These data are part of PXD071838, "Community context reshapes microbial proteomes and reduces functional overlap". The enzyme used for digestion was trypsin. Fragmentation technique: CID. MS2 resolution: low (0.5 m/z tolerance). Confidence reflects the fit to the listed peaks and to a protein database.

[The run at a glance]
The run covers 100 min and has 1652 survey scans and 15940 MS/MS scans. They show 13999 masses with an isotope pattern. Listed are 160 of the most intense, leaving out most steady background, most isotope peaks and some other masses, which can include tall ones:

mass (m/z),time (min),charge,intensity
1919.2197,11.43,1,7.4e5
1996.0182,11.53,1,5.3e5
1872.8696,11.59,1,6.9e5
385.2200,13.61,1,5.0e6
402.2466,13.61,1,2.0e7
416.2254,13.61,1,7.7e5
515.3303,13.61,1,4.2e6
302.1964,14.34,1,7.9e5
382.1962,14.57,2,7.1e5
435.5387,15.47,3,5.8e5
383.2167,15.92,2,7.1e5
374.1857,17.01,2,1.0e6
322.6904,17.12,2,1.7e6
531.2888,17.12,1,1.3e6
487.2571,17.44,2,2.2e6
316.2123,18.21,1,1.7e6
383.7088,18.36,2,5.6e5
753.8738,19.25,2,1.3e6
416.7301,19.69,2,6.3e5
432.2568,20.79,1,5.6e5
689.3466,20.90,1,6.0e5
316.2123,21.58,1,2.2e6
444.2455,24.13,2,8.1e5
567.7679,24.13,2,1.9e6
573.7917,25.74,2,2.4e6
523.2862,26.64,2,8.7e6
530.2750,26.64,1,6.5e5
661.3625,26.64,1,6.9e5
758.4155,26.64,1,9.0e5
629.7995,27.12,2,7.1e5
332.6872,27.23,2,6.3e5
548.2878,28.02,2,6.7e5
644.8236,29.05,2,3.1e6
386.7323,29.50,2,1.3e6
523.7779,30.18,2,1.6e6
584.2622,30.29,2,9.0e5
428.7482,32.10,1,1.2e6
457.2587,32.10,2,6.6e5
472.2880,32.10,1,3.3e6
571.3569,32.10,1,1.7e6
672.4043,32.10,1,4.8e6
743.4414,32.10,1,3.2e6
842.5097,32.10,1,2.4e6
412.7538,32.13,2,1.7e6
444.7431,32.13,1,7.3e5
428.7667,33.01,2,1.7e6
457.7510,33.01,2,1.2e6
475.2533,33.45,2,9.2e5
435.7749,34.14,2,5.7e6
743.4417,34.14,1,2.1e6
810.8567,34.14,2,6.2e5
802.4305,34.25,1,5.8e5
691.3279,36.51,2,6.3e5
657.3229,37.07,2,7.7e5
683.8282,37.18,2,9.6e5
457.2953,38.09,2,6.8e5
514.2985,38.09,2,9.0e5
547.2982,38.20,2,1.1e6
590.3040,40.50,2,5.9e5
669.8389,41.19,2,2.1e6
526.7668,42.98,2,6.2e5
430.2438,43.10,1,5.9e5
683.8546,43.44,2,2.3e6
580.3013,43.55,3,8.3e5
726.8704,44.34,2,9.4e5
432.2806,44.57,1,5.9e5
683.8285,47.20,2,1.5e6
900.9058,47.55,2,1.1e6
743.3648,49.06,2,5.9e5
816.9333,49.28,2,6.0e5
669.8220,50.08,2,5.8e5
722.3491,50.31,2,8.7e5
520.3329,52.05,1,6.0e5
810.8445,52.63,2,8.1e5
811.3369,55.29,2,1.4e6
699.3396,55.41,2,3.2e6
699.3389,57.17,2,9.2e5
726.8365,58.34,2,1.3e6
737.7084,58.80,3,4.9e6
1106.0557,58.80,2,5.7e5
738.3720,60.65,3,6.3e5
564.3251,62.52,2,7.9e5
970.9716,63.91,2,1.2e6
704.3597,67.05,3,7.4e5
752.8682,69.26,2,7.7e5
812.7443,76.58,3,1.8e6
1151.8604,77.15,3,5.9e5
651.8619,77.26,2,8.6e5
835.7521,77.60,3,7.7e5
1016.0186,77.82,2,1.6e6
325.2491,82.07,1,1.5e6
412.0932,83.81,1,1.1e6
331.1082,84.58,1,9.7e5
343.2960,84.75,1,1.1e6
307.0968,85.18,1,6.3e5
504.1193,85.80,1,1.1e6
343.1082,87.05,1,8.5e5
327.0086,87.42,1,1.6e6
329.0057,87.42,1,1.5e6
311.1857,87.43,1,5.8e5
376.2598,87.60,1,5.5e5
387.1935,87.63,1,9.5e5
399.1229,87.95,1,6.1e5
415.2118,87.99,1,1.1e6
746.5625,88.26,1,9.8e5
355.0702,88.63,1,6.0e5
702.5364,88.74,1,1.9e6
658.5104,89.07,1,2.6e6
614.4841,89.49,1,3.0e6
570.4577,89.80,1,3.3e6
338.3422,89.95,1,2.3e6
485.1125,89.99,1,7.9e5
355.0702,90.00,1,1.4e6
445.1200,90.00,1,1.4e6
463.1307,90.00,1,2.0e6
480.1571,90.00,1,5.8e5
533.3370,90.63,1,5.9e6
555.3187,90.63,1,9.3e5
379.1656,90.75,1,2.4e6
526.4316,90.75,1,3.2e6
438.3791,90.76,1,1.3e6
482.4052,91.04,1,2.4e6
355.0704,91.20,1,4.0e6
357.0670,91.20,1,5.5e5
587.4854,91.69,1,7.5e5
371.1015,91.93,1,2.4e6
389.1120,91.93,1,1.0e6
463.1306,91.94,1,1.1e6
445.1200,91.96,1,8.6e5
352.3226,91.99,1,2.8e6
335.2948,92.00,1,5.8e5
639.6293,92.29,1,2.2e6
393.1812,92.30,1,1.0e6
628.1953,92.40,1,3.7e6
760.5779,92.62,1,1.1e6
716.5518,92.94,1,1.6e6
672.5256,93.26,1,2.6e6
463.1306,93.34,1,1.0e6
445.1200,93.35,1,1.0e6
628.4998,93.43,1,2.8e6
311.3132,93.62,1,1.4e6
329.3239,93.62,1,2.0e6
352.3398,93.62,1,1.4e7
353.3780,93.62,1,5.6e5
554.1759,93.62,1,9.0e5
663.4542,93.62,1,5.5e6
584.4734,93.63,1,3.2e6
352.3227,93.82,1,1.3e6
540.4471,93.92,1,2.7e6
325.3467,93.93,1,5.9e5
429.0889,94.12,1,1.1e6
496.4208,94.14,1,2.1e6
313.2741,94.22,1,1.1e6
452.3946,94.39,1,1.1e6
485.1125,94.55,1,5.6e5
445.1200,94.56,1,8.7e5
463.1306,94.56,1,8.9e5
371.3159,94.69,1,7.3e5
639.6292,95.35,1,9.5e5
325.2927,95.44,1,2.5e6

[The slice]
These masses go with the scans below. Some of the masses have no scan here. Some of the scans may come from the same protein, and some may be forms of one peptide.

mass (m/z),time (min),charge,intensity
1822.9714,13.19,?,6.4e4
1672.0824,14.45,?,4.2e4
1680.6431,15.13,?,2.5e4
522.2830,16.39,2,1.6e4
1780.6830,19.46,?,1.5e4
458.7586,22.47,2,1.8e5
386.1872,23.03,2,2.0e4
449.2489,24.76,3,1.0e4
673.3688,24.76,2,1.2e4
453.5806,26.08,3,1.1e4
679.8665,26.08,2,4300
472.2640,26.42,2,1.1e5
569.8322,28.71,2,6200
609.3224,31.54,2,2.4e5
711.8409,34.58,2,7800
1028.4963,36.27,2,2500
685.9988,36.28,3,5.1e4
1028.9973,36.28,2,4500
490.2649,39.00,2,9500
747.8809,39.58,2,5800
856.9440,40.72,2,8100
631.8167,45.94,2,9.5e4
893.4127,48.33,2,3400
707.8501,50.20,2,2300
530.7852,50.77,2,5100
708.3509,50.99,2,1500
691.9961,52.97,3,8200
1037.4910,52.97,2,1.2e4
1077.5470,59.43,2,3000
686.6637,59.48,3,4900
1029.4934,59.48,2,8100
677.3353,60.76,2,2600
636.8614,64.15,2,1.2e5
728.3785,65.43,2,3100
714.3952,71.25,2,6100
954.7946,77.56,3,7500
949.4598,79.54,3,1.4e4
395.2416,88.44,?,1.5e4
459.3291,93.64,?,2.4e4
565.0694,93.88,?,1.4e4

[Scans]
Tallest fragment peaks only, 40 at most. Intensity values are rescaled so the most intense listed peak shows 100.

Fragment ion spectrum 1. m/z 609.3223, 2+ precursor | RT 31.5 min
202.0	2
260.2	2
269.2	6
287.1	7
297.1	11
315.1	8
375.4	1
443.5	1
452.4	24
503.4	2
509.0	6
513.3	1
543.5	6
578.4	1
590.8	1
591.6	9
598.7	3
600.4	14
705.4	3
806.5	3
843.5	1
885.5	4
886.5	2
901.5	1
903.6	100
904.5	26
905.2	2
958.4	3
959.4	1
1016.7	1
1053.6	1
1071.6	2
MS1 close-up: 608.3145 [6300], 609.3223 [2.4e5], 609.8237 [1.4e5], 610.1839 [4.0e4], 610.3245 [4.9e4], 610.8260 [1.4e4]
Interpretation: GGSLPTTTQDLK (confidence 0.99)
Source protein: Maltose/maltodextrin transport system permease protein (SAMN02745229_03143, A0A1M6BE42, Butyrivibrio fibrisolvens)
Fragment matches:
260.2 y2
287.1 a4
297.1 b4-H2O
315.1 b4
375.4 y3
452.4 y8 2+
503.4 y4
509.0 y9 2+
513.3 b6
543.5 y10-H2O 2+
600.4 parent-H2O 2+
705.4 y6
806.5 y7
843.5 b9
885.5 y8-H2O
903.6 y8
904.5 y8 M+1
958.4 b10
959.4 b10 M+1
1071.6 b11

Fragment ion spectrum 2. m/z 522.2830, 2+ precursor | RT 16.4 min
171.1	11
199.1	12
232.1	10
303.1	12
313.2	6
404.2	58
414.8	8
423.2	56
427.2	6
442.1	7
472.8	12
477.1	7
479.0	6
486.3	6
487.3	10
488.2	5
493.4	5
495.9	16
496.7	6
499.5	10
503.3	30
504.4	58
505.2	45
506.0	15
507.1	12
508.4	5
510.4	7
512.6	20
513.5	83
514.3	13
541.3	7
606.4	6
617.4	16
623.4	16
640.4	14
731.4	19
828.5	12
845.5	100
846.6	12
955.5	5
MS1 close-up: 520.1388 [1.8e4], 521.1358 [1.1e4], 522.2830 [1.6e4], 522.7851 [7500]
Interpretation: VVNNNVTAGR (confidence 0.99)
Source protein: Uncharacterized protein (SAMN02745229_02050, A0A1M5Z854, Butyrivibrio fibrisolvens)
Fragment matches:
171.1 a2
199.1 b2
232.1 y2
303.1 y3
313.2 b3
404.2 y4
423.2 y8 2+
427.2 b4
472.8 y9 2+
486.3 y5-NH3
503.3 y5
513.5 parent-H2O 2+
541.3 b5
617.4 y6
623.4 b6-NH3
640.4 b6
731.4 y7
828.5 y8-NH3
845.5 y8
846.6 y8 M+1

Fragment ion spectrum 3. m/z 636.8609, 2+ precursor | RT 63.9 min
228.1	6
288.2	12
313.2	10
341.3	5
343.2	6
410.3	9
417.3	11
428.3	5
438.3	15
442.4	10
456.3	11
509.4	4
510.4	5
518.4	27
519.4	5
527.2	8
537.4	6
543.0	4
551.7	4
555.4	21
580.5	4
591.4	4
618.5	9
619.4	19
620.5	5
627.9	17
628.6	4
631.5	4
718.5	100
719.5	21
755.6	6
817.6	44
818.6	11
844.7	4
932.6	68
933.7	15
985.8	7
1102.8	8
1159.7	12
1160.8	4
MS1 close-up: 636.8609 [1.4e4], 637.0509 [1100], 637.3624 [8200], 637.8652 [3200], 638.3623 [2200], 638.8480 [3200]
Interpretation: IGGLDVSLTELR (confidence 0.99)
Source protein: Multifunctional fusion protein (secD, A0A1M6EX27, Butyrivibrio fibrisolvens)
Fragment matches:
228.1 b3
288.2 y2
341.3 b4
417.3 y3
428.3 a5
438.3 b5-H2O
456.3 b5
518.4 y4
519.4 y4 M+1
537.4 b6-H2O
543.0 y10-H2O 2+
555.4 b6
580.5 y11 2+
627.9 parent-H2O 2+
631.5 y5
718.5 y6
719.5 y6 M+1
755.6 b8
817.6 y7
818.6 y7 M+1
932.6 y8
933.7 y8 M+1
985.8 b10
1102.8 y10
1159.7 y11
1160.8 y11 M+1

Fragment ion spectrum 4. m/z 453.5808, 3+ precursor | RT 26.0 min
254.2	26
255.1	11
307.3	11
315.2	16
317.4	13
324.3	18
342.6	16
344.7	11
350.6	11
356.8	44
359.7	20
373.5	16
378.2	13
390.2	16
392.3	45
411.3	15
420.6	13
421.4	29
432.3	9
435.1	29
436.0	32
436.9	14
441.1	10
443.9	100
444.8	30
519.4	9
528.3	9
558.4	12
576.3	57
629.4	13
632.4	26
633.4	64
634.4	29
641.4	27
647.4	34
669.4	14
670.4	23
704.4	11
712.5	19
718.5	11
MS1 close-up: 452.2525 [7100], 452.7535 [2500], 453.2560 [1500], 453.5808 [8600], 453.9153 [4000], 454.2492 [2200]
Interpretation: IREEIAAGSAVDK (confidence 0.99)
Source protein: Multifunctional fusion protein (secD, A0A1M6EX27, Butyrivibrio fibrisolvens)
Fragment matches:
324.3 y7 2+
356.8 b6 2+
359.7 y8 2+
392.3 b7 2+
432.3 y4
519.4 y5
528.3 b4
576.3 y6
641.4 b5
647.4 y7
712.5 b6
718.5 y8

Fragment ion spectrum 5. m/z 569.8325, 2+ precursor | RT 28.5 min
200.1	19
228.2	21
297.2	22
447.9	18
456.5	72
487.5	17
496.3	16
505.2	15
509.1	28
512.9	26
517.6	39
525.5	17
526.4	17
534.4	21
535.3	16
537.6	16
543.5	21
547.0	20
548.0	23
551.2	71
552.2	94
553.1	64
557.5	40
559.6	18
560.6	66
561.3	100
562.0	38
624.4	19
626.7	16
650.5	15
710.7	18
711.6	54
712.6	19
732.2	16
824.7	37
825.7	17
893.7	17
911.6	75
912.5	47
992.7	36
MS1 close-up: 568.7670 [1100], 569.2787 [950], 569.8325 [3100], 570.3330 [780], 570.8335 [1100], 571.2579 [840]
Interpretation: NLSISHQIVK (confidence 0.99)
Source protein: Multifunctional fusion protein (secD, A0A1M6EX27, Butyrivibrio fibrisolvens)
Fragment matches:
200.1 a2
228.2 b2
297.2 b3-H2O
456.5 y8 2+
487.5 y4
512.9 y9 2+
561.3 parent-H2O 2+
624.4 y5
711.6 y6
712.6 y6 M+1
824.7 y7
825.7 y7 M+1
893.7 b8
911.6 y8
912.5 y8 M+1
992.7 b9

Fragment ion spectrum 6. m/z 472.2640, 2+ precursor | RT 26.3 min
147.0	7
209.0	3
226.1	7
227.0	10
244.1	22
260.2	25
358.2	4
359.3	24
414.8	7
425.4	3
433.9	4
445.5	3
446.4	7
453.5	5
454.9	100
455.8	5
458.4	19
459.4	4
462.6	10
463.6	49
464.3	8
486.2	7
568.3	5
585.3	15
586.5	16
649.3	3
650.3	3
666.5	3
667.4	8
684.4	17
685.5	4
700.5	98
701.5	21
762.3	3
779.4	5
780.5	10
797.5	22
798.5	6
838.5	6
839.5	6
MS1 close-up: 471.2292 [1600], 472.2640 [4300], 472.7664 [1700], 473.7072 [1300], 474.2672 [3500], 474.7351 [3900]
Interpretation: DQNQVVLK (confidence 0.99)
Source protein: Multifunctional fusion protein (secD, A0A1M6EX27, Butyrivibrio fibrisolvens)
Fragment matches:
147.0 y1
226.1 b2-H2O
227.0 b2-NH3
244.1 b2
260.2 y2
358.2 b3
359.3 y3
414.8 y7 2+
458.4 y4
459.4 y4 M+1
463.6 parent-H2O 2+
486.2 b4
568.3 b5-NH3
585.3 b5
586.5 y5
666.5 b6-H2O
667.4 b6-NH3
684.4 b6
685.5 b6 M+1
700.5 y6
701.5 y6 M+1
779.4 b7-H2O
780.5 b7-NH3
797.5 b7
798.5 b7 M+1

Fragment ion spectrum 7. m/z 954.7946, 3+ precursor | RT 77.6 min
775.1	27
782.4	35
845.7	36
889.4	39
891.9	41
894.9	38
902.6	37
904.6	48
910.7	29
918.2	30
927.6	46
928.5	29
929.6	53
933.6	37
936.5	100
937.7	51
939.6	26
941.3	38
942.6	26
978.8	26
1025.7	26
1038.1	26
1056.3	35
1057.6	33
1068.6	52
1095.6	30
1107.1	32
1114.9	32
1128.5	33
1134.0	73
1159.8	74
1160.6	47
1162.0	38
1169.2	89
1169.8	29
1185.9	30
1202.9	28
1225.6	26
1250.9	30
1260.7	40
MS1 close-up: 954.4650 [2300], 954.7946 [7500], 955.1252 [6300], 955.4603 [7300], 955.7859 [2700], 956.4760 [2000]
Interpretation: GIELIASENFVSDQVMEAM(+15.99)GSYLTNK (confidence 0.55); or GIELIASENFVSDQVM(+15.99)EAMGSYLTNK (confidence 0.35)
Source protein: Serine hydroxymethyltransferase (glyA, A0A1M7NUS4, Xylanibacter ruminicola)
Fragment matches (first sequence):
782.4 y7
845.7 y15 2+
894.9 y16 2+
910.7 b9-NH3
927.6 b9
928.5 b9 M+1
929.6 y8
1025.7 y18 2+
1134.0 y20 2+
1169.2 y21 2+
1185.9 b22-H2O 2+
1225.6 y22 2+
1260.7 y11

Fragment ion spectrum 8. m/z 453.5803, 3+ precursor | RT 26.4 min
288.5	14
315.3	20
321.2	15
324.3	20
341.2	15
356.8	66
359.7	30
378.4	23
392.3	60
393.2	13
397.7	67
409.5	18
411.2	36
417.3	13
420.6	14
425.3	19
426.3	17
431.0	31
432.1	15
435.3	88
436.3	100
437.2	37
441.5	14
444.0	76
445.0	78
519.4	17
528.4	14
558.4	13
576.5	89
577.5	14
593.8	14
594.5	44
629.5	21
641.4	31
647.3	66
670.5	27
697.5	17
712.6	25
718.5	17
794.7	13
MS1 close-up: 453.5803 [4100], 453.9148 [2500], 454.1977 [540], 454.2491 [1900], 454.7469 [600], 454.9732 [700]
Same precursor as scan 4 and at about the same time. Recurring here: scan 4's b6 2+, b7 2+, y5, y6, y7, y7 2+, y8 and y8 2+.
Interpretation: IREEIAAGSAVDK (confidence 0.99)
Source protein: Multifunctional fusion protein (secD, A0A1M6EX27, Butyrivibrio fibrisolvens)
Fragment matches:
321.2 b5 2+
324.3 y7 2+
356.8 b6 2+
359.7 y8 2+
392.3 b7 2+
519.4 y5
528.4 b4
576.5 y6
577.5 y6 M+1
641.4 b5
647.3 y7
712.6 b6
718.5 y8

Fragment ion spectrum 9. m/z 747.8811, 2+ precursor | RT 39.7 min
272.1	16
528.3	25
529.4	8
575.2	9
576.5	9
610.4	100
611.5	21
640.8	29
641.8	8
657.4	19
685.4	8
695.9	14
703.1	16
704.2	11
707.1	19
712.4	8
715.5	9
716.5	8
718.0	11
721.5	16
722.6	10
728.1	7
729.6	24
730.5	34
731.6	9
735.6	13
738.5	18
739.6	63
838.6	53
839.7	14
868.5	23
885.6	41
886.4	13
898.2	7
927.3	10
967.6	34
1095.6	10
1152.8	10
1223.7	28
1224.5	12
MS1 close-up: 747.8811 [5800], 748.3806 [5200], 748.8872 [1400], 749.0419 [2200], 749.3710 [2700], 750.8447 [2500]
Interpretation: DVQNAEVEPIQPR (confidence 0.99)
Source protein: Predicted Zn-dependent peptidase (SAMN05216462_2897, A0A1H4EQU1, Xylanibacter ruminicola)
Fragment matches:
272.1 y2
528.3 b5
529.4 b5 M+1
610.4 y5
611.5 y5 M+1
657.4 b6
721.5 y6-H2O
738.5 b7-H2O
838.6 y7
839.7 y7 M+1
868.5 b8-NH3
885.6 b8
886.4 b8 M+1
967.6 y8
1095.6 b10
1152.8 y10
1223.7 b11
1224.5 b11 M+1

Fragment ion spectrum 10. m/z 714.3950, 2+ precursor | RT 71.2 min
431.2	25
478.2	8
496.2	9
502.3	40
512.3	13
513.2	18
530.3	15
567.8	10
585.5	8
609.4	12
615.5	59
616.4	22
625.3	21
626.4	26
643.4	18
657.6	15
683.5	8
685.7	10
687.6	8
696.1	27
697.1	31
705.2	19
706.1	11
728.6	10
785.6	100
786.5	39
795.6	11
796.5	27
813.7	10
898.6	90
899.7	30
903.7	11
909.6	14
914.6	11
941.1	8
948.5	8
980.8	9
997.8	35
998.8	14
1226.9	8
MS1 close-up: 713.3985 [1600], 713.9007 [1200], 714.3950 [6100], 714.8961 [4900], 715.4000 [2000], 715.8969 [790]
Interpretation: NSN(+0.98)NVLGIIAGNIK (confidence 0.50); or NSNN(+0.98)VLGIIAGNIK (confidence 0.40)
Source protein: Maltose/maltodextrin transport system permease protein (SAMN02745229_03143, A0A1M6BE42, Butyrivibrio fibrisolvens)
Fragment matches (first sequence):
431.2 b4
502.3 y5
512.3 b5-H2O
513.2 b5-NH3
530.3 b5
615.5 y6
616.4 y6 M+1
625.3 b6-H2O
626.4 b6-NH3
643.4 b6
657.6 y13 2+
728.6 y7
785.6 y8
786.5 y8 M+1
796.5 b8-NH3
898.6 y9
899.7 y9 M+1
909.6 b9-NH3
997.8 y10
998.8 y10 M+1
1226.9 y12

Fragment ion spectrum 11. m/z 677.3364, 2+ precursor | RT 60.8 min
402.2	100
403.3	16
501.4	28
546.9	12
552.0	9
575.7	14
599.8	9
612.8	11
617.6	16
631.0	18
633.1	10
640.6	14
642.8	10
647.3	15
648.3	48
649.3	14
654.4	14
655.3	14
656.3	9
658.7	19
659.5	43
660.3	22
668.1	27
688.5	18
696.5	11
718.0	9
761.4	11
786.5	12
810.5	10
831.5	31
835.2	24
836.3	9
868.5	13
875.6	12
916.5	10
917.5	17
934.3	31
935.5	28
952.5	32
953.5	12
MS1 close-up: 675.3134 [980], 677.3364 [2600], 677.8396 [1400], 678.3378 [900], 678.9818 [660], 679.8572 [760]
Interpretation: EFDSNLFVPGTK (confidence 0.99)
Source protein: succinate dehydrogenase (sdhA, A0A1H3YF37, Xylanibacter ruminicola)
Fragment matches:
402.2 y4
403.3 y4 M+1
501.4 y5
648.3 y6
649.3 y6 M+1
761.4 y7
875.6 y8
952.5 b8
953.5 b8 M+1

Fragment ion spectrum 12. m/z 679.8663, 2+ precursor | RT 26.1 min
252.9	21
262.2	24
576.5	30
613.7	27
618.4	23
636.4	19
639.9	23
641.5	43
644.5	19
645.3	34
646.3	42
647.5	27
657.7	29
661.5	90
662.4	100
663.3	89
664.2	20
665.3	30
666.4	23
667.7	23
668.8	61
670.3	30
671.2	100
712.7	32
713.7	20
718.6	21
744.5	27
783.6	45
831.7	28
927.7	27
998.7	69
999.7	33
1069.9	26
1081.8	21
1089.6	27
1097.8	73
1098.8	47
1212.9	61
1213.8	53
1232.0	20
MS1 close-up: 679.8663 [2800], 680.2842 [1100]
Same neutral mass as scan 8, in a different charge state and at about the same time. The peaks in common include that scan's b5, b6, y6, y7 and y8.
Interpretation: IREEIAAGSAVDK (confidence 0.99)
Source protein: Multifunctional fusion protein (secD, A0A1M6EX27, Butyrivibrio fibrisolvens)
Fragment matches:
262.2 y2
576.5 y6
641.5 b5
647.5 y7
671.2 parent-H2O 2+
712.7 b6
718.6 y8
783.6 b7
831.7 y9
927.7 b9
998.7 b10
999.7 b10 M+1
1089.6 y11
1097.8 b11
1098.8 b11 M+1
1212.9 b12
1213.8 b12 M+1

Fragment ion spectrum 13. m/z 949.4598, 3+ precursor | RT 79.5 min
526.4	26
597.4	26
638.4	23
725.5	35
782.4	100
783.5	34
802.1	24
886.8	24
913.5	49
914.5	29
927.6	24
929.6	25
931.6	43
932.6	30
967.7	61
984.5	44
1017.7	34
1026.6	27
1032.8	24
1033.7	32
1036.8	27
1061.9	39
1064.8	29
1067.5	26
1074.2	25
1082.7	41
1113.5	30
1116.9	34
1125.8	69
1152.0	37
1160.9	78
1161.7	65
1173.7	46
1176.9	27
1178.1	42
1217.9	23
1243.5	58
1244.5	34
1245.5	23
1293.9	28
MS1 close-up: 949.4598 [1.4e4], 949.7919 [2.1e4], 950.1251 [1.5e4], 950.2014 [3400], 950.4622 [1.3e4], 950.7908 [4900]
Interpretation: GIELIASENFVSDQVMEAMGSYLTNK (confidence 0.99)
Source protein: Serine hydroxymethyltransferase (glyA, A0A1M7NUS4, Xylanibacter ruminicola)
Fragment matches:
526.4 b5
597.4 b6
638.4 y5
725.5 y6
782.4 y7
783.5 y7 M+1
802.1 b15 2+
913.5 y8
914.5 y8 M+1
927.6 b9
967.7 b18 2+
984.5 y9
1017.7 y18 2+
1061.9 b20 2+
1113.5 y10
1125.8 y20 2+
1160.9 y21 2+
1173.7 b11
1217.9 y22 2+
1243.5 b23 2+
1293.9 b24 2+

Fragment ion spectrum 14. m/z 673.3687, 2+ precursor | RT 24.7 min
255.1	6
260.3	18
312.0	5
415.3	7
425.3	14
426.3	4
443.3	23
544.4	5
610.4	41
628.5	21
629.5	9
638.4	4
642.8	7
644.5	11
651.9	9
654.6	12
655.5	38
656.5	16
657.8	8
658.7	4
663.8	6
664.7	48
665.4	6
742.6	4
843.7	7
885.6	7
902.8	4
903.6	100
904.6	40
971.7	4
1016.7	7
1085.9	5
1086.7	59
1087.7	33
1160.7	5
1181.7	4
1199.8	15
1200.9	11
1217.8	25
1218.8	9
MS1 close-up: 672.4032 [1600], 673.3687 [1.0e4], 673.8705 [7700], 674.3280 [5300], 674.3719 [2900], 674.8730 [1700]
Compared with scan 1, the neutral mass is about 128.09 Da heavier. Recurring here: that scan's y2 and y8. Shifted by that mass: scan 1's b4 to 443.3 (b5 here), b9 to 971.7 (b10 here), b10 to 1086.7 (b11 here), b11 to 1199.8 (b12 here).
Interpretation: KGGSLPTTTQDLK (confidence 0.99)
Source protein: Maltose/maltodextrin transport system permease protein (SAMN02745229_03143, A0A1M6BE42, Butyrivibrio fibrisolvens)
Fragment matches:
260.3 y2
415.3 a5
425.3 b5-H2O
443.3 b5
664.7 parent-H2O 2+
742.6 b8
843.7 b9
885.6 y8-H2O
903.6 y8
904.6 y8 M+1
971.7 b10
1016.7 y9
1086.7 b11
1087.7 b11 M+1
1160.7 y11
1181.7 b12-H2O
1199.8 b12
1200.9 b12 M+1
1217.8 y12
1218.8 y12 M+1

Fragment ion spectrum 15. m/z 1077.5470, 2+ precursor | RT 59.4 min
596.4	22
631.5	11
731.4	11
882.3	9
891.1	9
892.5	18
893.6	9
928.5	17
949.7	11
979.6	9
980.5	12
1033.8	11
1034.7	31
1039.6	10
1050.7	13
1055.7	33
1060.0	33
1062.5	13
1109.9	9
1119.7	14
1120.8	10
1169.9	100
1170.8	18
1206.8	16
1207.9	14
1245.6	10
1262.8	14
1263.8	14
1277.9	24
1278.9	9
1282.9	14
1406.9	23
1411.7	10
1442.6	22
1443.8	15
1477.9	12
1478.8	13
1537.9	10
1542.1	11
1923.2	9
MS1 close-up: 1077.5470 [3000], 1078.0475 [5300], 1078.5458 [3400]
Interpretation: IGLTYEAEASNITSEEIVSK (confidence 0.90)
Source protein: AAA family ATPase (E7102_05845, A0A928BTT1, Xylanibacter ruminicola)
Fragment matches:
892.5 y8
893.6 y8 M+1
1119.7 y10
1120.8 y10 M+1
1206.8 y11
1207.9 y11 M+1
1262.8 b12
1277.9 y12
1278.9 y12 M+1
1406.9 y13
1477.9 y14
1478.8 y14 M+1

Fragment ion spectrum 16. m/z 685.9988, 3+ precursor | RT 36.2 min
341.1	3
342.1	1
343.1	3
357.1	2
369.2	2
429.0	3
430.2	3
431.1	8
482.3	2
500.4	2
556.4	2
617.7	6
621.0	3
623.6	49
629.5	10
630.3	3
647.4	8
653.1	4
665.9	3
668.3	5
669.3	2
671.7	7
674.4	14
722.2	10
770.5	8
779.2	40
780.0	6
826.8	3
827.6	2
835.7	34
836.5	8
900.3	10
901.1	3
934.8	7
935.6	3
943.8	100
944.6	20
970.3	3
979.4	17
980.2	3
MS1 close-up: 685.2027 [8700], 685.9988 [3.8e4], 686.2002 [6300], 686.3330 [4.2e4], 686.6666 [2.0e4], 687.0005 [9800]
Interpretation: VASELNTTEASVYKEGSDR (confidence 0.99)
Source protein: Multifunctional fusion protein (secD, A0A1M6EX27, Butyrivibrio fibrisolvens)
Fragment matches:
500.4 b5
556.4 y10 2+
621.0 y11 2+
629.5 y17 3+
647.4 y18-H2O 3+ or y18-NH3 3+
671.7 y12 2+
674.4 b13-H2O 2+ or y6-NH3
722.2 y13 2+
779.2 y14 2+
835.7 y15 2+
900.3 y16 2+
943.8 y17 2+
979.4 y18 2+

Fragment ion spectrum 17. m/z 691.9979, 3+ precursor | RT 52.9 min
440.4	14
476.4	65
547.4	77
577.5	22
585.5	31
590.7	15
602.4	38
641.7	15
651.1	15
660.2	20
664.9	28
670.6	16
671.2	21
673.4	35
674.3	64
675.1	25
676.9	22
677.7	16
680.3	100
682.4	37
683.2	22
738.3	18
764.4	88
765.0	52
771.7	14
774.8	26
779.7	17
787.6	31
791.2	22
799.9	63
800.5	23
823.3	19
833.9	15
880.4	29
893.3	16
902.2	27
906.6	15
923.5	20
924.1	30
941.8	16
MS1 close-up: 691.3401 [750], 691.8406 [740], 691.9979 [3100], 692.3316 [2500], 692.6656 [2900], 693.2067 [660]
Interpretation: ASITGM(+15.99)GSYESAENLASTIR (confidence 0.90)
Source protein: Multifunctional fusion protein (secD, A0A1M6EX27, Butyrivibrio fibrisolvens)
Fragment matches:
476.4 y4
547.4 y5
577.5 b6
651.1 b13 2+
764.4 b15 2+
774.8 y7
791.2 b16-H2O 2+
799.9 b16 2+
823.3 y15 2+
902.2 y17 2+
941.8 b19-H2O 2+

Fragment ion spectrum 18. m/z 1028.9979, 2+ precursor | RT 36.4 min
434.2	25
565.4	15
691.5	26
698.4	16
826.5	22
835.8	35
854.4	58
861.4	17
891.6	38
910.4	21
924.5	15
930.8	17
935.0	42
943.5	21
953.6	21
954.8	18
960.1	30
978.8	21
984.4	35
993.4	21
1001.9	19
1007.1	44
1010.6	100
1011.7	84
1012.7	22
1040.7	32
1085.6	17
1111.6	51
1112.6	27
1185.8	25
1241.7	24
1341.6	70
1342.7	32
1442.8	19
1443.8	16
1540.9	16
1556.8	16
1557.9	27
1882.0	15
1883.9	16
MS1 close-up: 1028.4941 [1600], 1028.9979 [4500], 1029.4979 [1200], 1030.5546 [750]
Interpretation: VASELNTTEASVYKEGSDR picked at isotope +1 (confidence 0.99)
Source protein: Multifunctional fusion protein (secD, A0A1M6EX27, Butyrivibrio fibrisolvens)
Fragment matches:
434.2 y4
691.5 y6
698.4 b7-NH3
826.5 y15-H2O 2+
835.8 y15 2+
854.4 y7
943.5 y17 2+
953.6 y8
1040.7 y9
1085.6 b11-H2O
1111.6 y10
1112.6 y10 M+1
1341.6 y12
1342.7 y12 M+1
1442.8 y13
1443.8 y13 M+1
1556.8 y14
1882.0 b18

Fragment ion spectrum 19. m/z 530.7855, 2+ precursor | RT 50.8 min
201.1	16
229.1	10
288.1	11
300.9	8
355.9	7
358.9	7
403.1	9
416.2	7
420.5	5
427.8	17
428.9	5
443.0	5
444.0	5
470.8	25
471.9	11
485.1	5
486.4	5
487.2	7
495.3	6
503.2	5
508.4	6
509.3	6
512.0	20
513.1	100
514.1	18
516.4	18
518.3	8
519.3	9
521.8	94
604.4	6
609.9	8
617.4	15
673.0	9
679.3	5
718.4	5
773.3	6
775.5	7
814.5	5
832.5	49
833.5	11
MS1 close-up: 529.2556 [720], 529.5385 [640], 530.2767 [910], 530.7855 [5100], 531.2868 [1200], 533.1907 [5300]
Interpretation: DLGGTTIDLR (confidence 0.99)
Source protein: LPXTG-motif cell wall anchor domain-containing protein (SAMN02745229_01515, A0A1M5YIK5, Butyrivibrio fibrisolvens)
Fragment matches:
201.1 a2
229.1 b2
288.1 y2
403.1 y3
416.2 a5
516.4 y4
521.8 parent-H2O 2+
617.4 y5
718.4 y6
773.3 b8
775.5 y7
814.5 y8-H2O
832.5 y8
833.5 y8 M+1

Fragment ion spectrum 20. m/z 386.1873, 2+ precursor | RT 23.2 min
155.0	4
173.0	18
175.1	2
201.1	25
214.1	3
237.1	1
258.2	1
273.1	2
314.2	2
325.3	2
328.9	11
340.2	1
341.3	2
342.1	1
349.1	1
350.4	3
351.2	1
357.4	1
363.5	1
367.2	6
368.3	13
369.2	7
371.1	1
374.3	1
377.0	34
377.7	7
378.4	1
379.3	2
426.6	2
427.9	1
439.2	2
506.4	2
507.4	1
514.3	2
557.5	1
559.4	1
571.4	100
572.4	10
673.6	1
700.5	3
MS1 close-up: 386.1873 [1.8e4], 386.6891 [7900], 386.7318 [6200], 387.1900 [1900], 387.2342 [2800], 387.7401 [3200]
Interpretation: AEGFYGK (confidence 0.95)
Source protein: Multifunctional fusion protein (secD, A0A1M6EX27, Butyrivibrio fibrisolvens)
Fragment matches:
173.0 a2
201.1 b2
367.2 y3
377.0 parent-H2O 2+
514.3 y4
571.4 y5
572.4 y5 M+1
700.5 y6

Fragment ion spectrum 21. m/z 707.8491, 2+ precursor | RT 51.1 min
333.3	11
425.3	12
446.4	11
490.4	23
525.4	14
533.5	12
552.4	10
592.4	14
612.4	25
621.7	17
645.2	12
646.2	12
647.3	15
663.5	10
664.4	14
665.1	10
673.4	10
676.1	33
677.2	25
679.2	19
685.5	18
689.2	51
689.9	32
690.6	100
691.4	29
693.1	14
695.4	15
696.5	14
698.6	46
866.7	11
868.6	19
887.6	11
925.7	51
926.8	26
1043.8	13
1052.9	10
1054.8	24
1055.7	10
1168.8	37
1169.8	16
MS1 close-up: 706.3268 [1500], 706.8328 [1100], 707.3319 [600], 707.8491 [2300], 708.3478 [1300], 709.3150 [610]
Interpretation: M(+15.99)VNEPYIELYK (confidence 0.75)
Source protein: Dolichyl-phosphate-mannose-protein mannosyltransferase (SAMN02745229_01355, A0A1M5XVL9, Butyrivibrio fibrisolvens), if the peptide is right
Fragment matches:
333.3 a3
490.4 b4
552.4 y4
698.6 parent-H2O 2+
925.7 y7
926.8 y7 M+1
1054.8 y8
1055.7 y8 M+1
1168.8 y9
1169.8 y9 M+1

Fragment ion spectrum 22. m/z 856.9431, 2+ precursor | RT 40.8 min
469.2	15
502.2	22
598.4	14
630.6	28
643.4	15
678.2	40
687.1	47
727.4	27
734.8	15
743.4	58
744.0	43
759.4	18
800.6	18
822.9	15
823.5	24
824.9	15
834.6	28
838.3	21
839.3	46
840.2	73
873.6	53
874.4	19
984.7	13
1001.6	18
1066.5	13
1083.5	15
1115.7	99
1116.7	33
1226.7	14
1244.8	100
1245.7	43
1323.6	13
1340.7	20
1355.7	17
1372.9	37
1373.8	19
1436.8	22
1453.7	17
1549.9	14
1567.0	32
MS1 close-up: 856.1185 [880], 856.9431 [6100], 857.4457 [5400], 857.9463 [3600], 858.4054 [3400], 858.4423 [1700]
Interpretation: LNIQENQNEQEIIK (confidence 0.99)
Source protein: Maltose/maltodextrin transport system permease protein (SAMN02745229_03143, A0A1M6BE42, Butyrivibrio fibrisolvens)
Fragment matches:
469.2 b4
502.2 y4
598.4 b5
630.6 y5
687.1 y11 2+
743.4 y12 2+
759.4 y6
800.6 y13 2+
823.5 b7-NH3
873.6 y7
874.4 y7 M+1
984.7 y8-NH3
1001.6 y8
1066.5 b9-NH3
1083.5 b9
1115.7 y9
1116.7 y9 M+1
1226.7 y10-H2O
1244.8 y10
1245.7 y10 M+1
1323.6 b11-NH3
1340.7 b11
1355.7 y11-NH3
1372.9 y11
1373.8 y11 M+1
1436.8 b12-NH3
1453.7 b12
1549.9 b13-NH3
1567.0 b13

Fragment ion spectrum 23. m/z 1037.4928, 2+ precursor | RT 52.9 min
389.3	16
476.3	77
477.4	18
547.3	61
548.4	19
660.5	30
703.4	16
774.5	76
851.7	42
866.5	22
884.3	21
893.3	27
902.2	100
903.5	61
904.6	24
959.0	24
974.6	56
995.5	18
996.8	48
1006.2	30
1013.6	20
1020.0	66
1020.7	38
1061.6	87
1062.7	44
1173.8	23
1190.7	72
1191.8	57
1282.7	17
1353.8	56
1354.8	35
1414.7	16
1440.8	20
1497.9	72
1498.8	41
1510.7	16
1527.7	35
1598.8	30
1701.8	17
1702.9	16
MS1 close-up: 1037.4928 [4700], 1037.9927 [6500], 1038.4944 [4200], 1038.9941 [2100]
The same neutral mass as scan 17, at another charge and at about the same time. Recurring here: that scan's y4, y5, y7 and y17 2+.
Interpretation: ASITGM(+15.99)GSYESAENLASTIR (confidence 0.99)
Source protein: Multifunctional fusion protein (secD, A0A1M6EX27, Butyrivibrio fibrisolvens)
Fragment matches:
389.3 y3
476.3 y4
477.4 y4 M+1
547.3 y5
548.4 y5 M+1
660.5 y6
703.4 b8-H2O
774.5 y7
851.7 y16 2+
866.5 b9-H2O
884.3 b9
902.2 y17 2+
974.6 y9
995.5 b10-H2O
1013.6 b10
1061.6 y10
1062.7 y10 M+1
1190.7 y11
1191.8 y11 M+1
1282.7 b13-H2O
1353.8 y12
1354.8 y12 M+1
1414.7 b14
1440.8 y13
1497.9 y14
1498.8 y14 M+1
1510.7 b15-NH3
1527.7 b15
1598.8 b16
1701.8 y16
1702.9 y16 M+1

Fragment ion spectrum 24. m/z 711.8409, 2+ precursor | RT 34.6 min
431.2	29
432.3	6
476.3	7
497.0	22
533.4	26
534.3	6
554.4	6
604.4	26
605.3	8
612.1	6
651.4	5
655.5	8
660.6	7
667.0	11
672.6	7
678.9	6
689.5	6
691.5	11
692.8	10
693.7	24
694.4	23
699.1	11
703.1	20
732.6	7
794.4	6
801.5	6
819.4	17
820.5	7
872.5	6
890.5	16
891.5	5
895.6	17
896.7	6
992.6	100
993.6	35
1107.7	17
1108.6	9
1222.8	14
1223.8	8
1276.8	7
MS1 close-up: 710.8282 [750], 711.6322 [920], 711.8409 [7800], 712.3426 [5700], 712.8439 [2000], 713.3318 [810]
Interpretation: LSDDPYQAGTEVK (confidence 0.99)
Source protein: Pyrophosphate--fructose 6-phosphate 1-phosphotransferase (pfp, A0A1M5YL93, Butyrivibrio fibrisolvens)
Fragment matches:
431.2 b4
432.3 b4 M+1
476.3 y4
497.0 y9 2+
533.4 y5
534.3 y5 M+1
554.4 y10 2+
604.4 y6
605.3 y6 M+1
612.1 y11 2+
655.5 y12 2+
691.5 b6
703.1 parent-H2O 2+
732.6 y7
801.5 b7-H2O
819.4 b7
820.5 b7 M+1
872.5 b8-H2O
890.5 b8
891.5 b8 M+1
895.6 y8
896.7 y8 M+1
992.6 y9
993.6 y9 M+1
1107.7 y10
1108.6 y10 M+1
1222.8 y11
1223.8 y11 M+1
1276.8 b12

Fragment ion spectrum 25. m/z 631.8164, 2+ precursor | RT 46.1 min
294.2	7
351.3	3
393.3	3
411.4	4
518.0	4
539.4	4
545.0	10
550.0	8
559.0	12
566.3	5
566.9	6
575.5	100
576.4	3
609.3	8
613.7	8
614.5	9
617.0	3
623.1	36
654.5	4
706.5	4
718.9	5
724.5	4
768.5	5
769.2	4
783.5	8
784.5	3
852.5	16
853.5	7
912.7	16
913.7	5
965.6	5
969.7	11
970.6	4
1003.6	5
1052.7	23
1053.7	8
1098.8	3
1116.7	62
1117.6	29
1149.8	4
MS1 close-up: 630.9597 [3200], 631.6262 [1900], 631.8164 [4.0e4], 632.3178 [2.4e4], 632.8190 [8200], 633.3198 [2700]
Interpretation: LPSIKDEEGFQ (confidence 0.99)
Source protein: Maltose/maltodextrin transport system permease protein (SAMN02745229_03143, A0A1M6BE42, Butyrivibrio fibrisolvens)
Fragment matches:
294.2 y2
351.3 y3
393.3 b4-H2O
411.4 b4
539.4 b5
550.0 b10-H2O 2+
559.0 b10 2+
575.5 y10 2+
609.3 y5
623.1 parent-H2O 2+
654.5 b6
706.5 y6-H2O
724.5 y6
783.5 b7
784.5 b7 M+1
852.5 y7
853.5 y7 M+1
912.7 b8
913.7 b8 M+1
965.6 y8
969.7 b9
970.6 b9 M+1
1052.7 y9
1053.7 y9 M+1
1116.7 b10
1117.6 b10 M+1
1149.8 y10

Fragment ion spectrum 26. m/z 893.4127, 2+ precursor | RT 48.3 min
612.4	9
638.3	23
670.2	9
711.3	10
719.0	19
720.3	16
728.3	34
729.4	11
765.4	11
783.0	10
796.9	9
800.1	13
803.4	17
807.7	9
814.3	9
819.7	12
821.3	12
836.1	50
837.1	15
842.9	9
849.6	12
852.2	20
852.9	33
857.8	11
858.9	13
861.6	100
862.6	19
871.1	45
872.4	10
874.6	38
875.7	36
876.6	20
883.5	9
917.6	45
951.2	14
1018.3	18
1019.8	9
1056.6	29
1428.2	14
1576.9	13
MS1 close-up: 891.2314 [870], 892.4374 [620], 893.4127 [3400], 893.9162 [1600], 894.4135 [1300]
Interpretation: none found

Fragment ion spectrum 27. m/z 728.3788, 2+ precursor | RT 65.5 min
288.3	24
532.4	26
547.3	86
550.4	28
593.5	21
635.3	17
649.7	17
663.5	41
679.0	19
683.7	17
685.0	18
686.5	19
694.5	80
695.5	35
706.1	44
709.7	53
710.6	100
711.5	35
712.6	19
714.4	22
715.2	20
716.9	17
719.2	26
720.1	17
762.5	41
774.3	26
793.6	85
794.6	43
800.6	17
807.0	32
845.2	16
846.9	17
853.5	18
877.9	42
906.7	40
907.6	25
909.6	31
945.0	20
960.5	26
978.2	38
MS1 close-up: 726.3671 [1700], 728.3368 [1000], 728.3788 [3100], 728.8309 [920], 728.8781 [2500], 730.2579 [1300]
Interpretation: LSDYAIVFGSDIR (confidence 0.70)
Source protein: Pyrophosphate--fructose 6-phosphate 1-phosphotransferase (pfp, A0A1M5YL93, Butyrivibrio fibrisolvens), if the peptide is right
Fragment matches:
288.3 a3 or y2
532.4 b5-H2O
550.4 b5
663.5 b6
694.5 y6
695.5 y6 M+1
762.5 b7
793.6 y7
794.6 y7 M+1
906.7 y8
907.6 y8 M+1
909.6 b8

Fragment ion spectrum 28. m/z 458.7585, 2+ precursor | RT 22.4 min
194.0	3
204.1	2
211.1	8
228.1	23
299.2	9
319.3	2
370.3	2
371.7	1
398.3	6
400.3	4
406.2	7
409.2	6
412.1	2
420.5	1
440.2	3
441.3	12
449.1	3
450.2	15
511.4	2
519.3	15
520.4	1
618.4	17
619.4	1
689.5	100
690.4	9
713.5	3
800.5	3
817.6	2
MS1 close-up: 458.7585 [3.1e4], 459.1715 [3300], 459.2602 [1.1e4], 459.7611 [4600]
Interpretation: VQAVISDGK (confidence 0.99)
Source protein: Multifunctional fusion protein (secD, A0A1M6EX27, Butyrivibrio fibrisolvens)
Fragment matches:
204.1 y2
211.1 b2-NH3
228.1 b2
299.2 b3
319.3 y3
370.3 a4
398.3 b4
400.3 y8-H2O 2+
406.2 y4
409.2 y8 2+
511.4 b5
519.3 y5
520.4 y5 M+1
618.4 y6
619.4 y6 M+1
689.5 y7
690.4 y7 M+1
713.5 b7
800.5 y8-NH3
817.6 y8

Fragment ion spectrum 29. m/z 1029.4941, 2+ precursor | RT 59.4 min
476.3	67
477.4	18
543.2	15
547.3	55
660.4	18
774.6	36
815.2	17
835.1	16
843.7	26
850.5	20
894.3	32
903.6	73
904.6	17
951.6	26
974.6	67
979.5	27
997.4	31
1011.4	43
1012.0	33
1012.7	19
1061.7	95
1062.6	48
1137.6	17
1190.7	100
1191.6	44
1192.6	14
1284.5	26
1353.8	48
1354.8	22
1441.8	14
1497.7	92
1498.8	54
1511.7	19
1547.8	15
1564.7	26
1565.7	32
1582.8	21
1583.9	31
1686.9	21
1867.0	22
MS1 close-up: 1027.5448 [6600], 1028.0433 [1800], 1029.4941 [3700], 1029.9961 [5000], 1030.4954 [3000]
Relative to scan 23, this peptide measures about 16.00 Da lighter. Shared peaks include that scan's y5, y6, y7, y9, y10, y11, y12 and y14. Shifted by that mass, divided by the ion's charge: that scan's b10 to 997.4, b15 to 1511.7, b16 to 1582.8, y16 2+ to 843.7, y17 2+ to 894.3.
Interpretation: ASITGMGSYESAENLASTIR (confidence 0.99)
Source protein: Multifunctional fusion protein (secD, A0A1M6EX27, Butyrivibrio fibrisolvens)
Fragment matches:
476.3 y4
477.4 y4 M+1
543.2 b6-H2O
547.3 y5
660.4 y6
774.6 y7
815.2 y15 2+
843.7 y16 2+
850.5 b9-H2O
894.3 y17 2+
903.6 y8
904.6 y8 M+1
974.6 y9
979.5 b10-H2O
997.4 b10
1061.7 y10
1062.6 y10 M+1
1137.6 b12-H2O
1190.7 y11
1191.6 y11 M+1
1284.5 b13
1353.8 y12
1354.8 y12 M+1
1497.7 y14
1498.8 y14 M+1
1511.7 b15
1564.7 b16-H2O
1565.7 b16-NH3
1582.8 b16
1867.0 b19-NH3

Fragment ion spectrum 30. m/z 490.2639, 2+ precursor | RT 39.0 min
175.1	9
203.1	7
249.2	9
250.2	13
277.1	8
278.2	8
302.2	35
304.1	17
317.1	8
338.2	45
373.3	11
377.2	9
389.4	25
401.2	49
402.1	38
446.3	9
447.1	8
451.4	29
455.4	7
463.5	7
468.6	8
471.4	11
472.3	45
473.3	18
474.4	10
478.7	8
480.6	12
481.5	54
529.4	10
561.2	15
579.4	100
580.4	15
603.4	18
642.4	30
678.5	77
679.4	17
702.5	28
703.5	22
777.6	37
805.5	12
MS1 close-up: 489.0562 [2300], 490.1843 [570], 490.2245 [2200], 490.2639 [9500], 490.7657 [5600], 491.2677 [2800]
Interpretation: SDVLNLYR (confidence 0.85)
Source protein: DivIVA domain-containing protein (CGS50_003770, A0A2J4JSA9, Faecalibacterium prausnitzii)
Fragment matches:
175.1 a2 or y1
203.1 b2
302.2 b3
338.2 y2
389.4 y6 2+
451.4 y3
481.5 parent-H2O 2+
529.4 b5
642.4 b6
678.5 y5
679.4 y5 M+1
777.6 y6
805.5 b7

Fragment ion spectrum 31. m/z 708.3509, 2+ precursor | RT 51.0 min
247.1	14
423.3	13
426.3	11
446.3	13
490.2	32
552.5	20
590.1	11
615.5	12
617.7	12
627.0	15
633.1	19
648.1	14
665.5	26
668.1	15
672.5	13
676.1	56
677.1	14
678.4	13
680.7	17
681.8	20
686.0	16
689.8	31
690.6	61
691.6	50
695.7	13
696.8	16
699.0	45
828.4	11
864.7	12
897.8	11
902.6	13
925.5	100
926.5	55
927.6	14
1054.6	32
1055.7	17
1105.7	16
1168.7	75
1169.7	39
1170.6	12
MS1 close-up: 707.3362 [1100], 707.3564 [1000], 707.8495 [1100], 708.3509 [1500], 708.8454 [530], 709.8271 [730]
Interpretation: M(+15.99)VNEPYIELYK picked at isotope +1 (confidence 0.99)
Source protein: Dolichyl-phosphate-mannose-protein mannosyltransferase (SAMN02745229_01355, A0A1M5XVL9, Butyrivibrio fibrisolvens)
Fragment matches:
247.1 b2
423.3 y3
490.2 b4
552.5 y4
665.5 y5
699.0 parent-H2O 2+
828.4 y6
925.5 y7
926.5 y7 M+1
1054.6 y8
1055.7 y8 M+1
1105.7 b9
1168.7 y9
1169.7 y9 M+1

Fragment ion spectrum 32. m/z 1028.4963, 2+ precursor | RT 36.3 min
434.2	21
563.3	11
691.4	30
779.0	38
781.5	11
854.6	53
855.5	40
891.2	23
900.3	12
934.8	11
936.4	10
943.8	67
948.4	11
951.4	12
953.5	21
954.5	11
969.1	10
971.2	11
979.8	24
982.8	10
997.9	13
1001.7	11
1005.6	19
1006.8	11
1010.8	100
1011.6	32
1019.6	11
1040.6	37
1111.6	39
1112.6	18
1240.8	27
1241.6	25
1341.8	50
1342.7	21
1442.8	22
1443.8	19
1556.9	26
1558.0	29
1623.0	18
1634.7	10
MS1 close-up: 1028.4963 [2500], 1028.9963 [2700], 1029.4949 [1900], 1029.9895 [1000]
The same neutral mass as scan 16, in a different charge state and at about the same time. Recurring here: that scan's y14 2+, y16 2+ and y17 2+.
Interpretation: VASELNTTEASVYKEGSDR (confidence 0.99)
Source protein: Multifunctional fusion protein (secD, A0A1M6EX27, Butyrivibrio fibrisolvens)
Fragment matches:
434.2 y4
563.3 y5
691.4 y6
779.0 y14 2+
854.6 y7
891.2 y16-H2O 2+
900.3 y16 2+
934.8 y17-H2O 2+
943.8 y17 2+
953.5 y8
954.5 y8 M+1
1019.6 parent-H2O 2+
1040.6 y9
1111.6 y10
1112.6 y10 M+1
1240.8 y11
1241.6 y11 M+1
1341.8 y12
1342.7 y12 M+1
1442.8 y13
1443.8 y13 M+1
1556.9 y14
1558.0 y14 M+1
1623.0 b15

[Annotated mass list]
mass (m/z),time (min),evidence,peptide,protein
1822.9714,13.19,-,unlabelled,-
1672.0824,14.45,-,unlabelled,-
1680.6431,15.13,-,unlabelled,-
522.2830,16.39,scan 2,VVNNNVTAGR,Uncharacterized protein (A0A1M5Z854)
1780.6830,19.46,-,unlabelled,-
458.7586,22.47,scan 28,VQAVISDGK,secD
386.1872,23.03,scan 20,AEGFYGK,secD
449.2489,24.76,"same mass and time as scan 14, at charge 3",KGGSLPTTTQDLK,Maltose/maltodextrin transport system permease protein (A0A1M6BE42)
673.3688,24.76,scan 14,KGGSLPTTTQDLK,Maltose/maltodextrin transport system permease protein (A0A1M6BE42)
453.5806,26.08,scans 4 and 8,IREEIAAGSAVDK,secD
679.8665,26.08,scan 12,IREEIAAGSAVDK,secD
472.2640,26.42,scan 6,DQNQVVLK,secD
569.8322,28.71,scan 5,NLSISHQIVK,secD
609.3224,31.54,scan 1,GGSLPTTTQDLK,Maltose/maltodextrin transport system permease protein (A0A1M6BE42)
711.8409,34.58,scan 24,LSDDPYQAGTEVK,pfp
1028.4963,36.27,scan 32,VASELNTTEASVYKEGSDR,secD
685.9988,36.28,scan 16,VASELNTTEASVYKEGSDR,secD
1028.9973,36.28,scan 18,VASELNTTEASVYKEGSDR picked at isotope +1,secD
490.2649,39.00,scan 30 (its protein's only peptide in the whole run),SDVLNLYR,DivIVA domain-containing protein (A0A2J4JSA9) (rests on one peptide)
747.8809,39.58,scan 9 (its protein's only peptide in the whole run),DVQNAEVEPIQPR,Predicted Zn-dependent peptidase (A0A1H4EQU1) (rests on one peptide)
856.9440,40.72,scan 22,LNIQENQNEQEIIK,Maltose/maltodextrin transport system permease protein (A0A1M6BE42)
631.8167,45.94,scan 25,LPSIKDEEGFQ,Maltose/maltodextrin transport system permease protein (A0A1M6BE42)
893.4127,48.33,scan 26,unlabelled,-
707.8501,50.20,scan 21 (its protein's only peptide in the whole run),M(+15.99)VNEPYIELYK (uncertain),"Dolichyl-phosphate-mannose-protein mannosyltransferase (A0A1M5XVL9), if the peptide is right (rests on one peptide)"
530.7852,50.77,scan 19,DLGGTTIDLR,LPXTG-motif cell wall anchor domain-containing protein (A0A1M5YIK5)
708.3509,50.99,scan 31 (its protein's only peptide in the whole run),M(+15.99)VNEPYIELYK picked at isotope +1,Dolichyl-phosphate-mannose-protein mannosyltransferase (A0A1M5XVL9) (rests on one peptide)
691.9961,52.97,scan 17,ASITGM(+15.99)GSYESAENLASTIR,secD
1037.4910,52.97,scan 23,ASITGM(+15.99)GSYESAENLASTIR,secD
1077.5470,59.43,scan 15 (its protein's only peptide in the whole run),IGLTYEAEASNITSEEIVSK,AAA family ATPase (A0A928BTT1) (rests on one peptide)
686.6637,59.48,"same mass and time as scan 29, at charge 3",ASITGMGSYESAENLASTIR,secD
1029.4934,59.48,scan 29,ASITGMGSYESAENLASTIR,secD
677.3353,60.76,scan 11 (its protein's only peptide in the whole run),EFDSNLFVPGTK,sdhA (rests on one peptide)
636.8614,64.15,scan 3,IGGLDVSLTELR,secD
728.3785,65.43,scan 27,LSDYAIVFGSDIR (uncertain),"pfp, if the peptide is right"
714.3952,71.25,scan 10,NSN(+0.98)NVLGIIAGNIK (site uncertain),Maltose/maltodextrin transport system permease protein (A0A1M6BE42)
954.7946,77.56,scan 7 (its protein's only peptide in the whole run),GIELIASENFVSDQVMEAM(+15.99)GSYLTNK (site uncertain),glyA (rests on one peptide)
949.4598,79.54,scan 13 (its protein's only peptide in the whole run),GIELIASENFVSDQVMEAMGSYLTNK,glyA (rests on one peptide)
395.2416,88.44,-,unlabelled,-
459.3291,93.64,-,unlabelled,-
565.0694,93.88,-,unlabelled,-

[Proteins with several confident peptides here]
- Scans 1, 10, 14, 22 and 25: 5 peptides of Maltose/maltodextrin transport system permease protein (SAMN02745229_03143, A0A1M6BE42, Butyrivibrio fibrisolvens). These scans cover residues 4-17, 121-147 and 449-459 of its 459 residues.
- Scans 3, 4, 5, 6, 8, 12, 16, 17, 18, 20, 23, 28, 29 and 32: 8 peptides of Multifunctional fusion protein (secD, A0A1M6EX27, Butyrivibrio fibrisolvens). These scans cover residues 79-97, 227-267, 357-369, 440-446 and 536-553 of its 758 residues.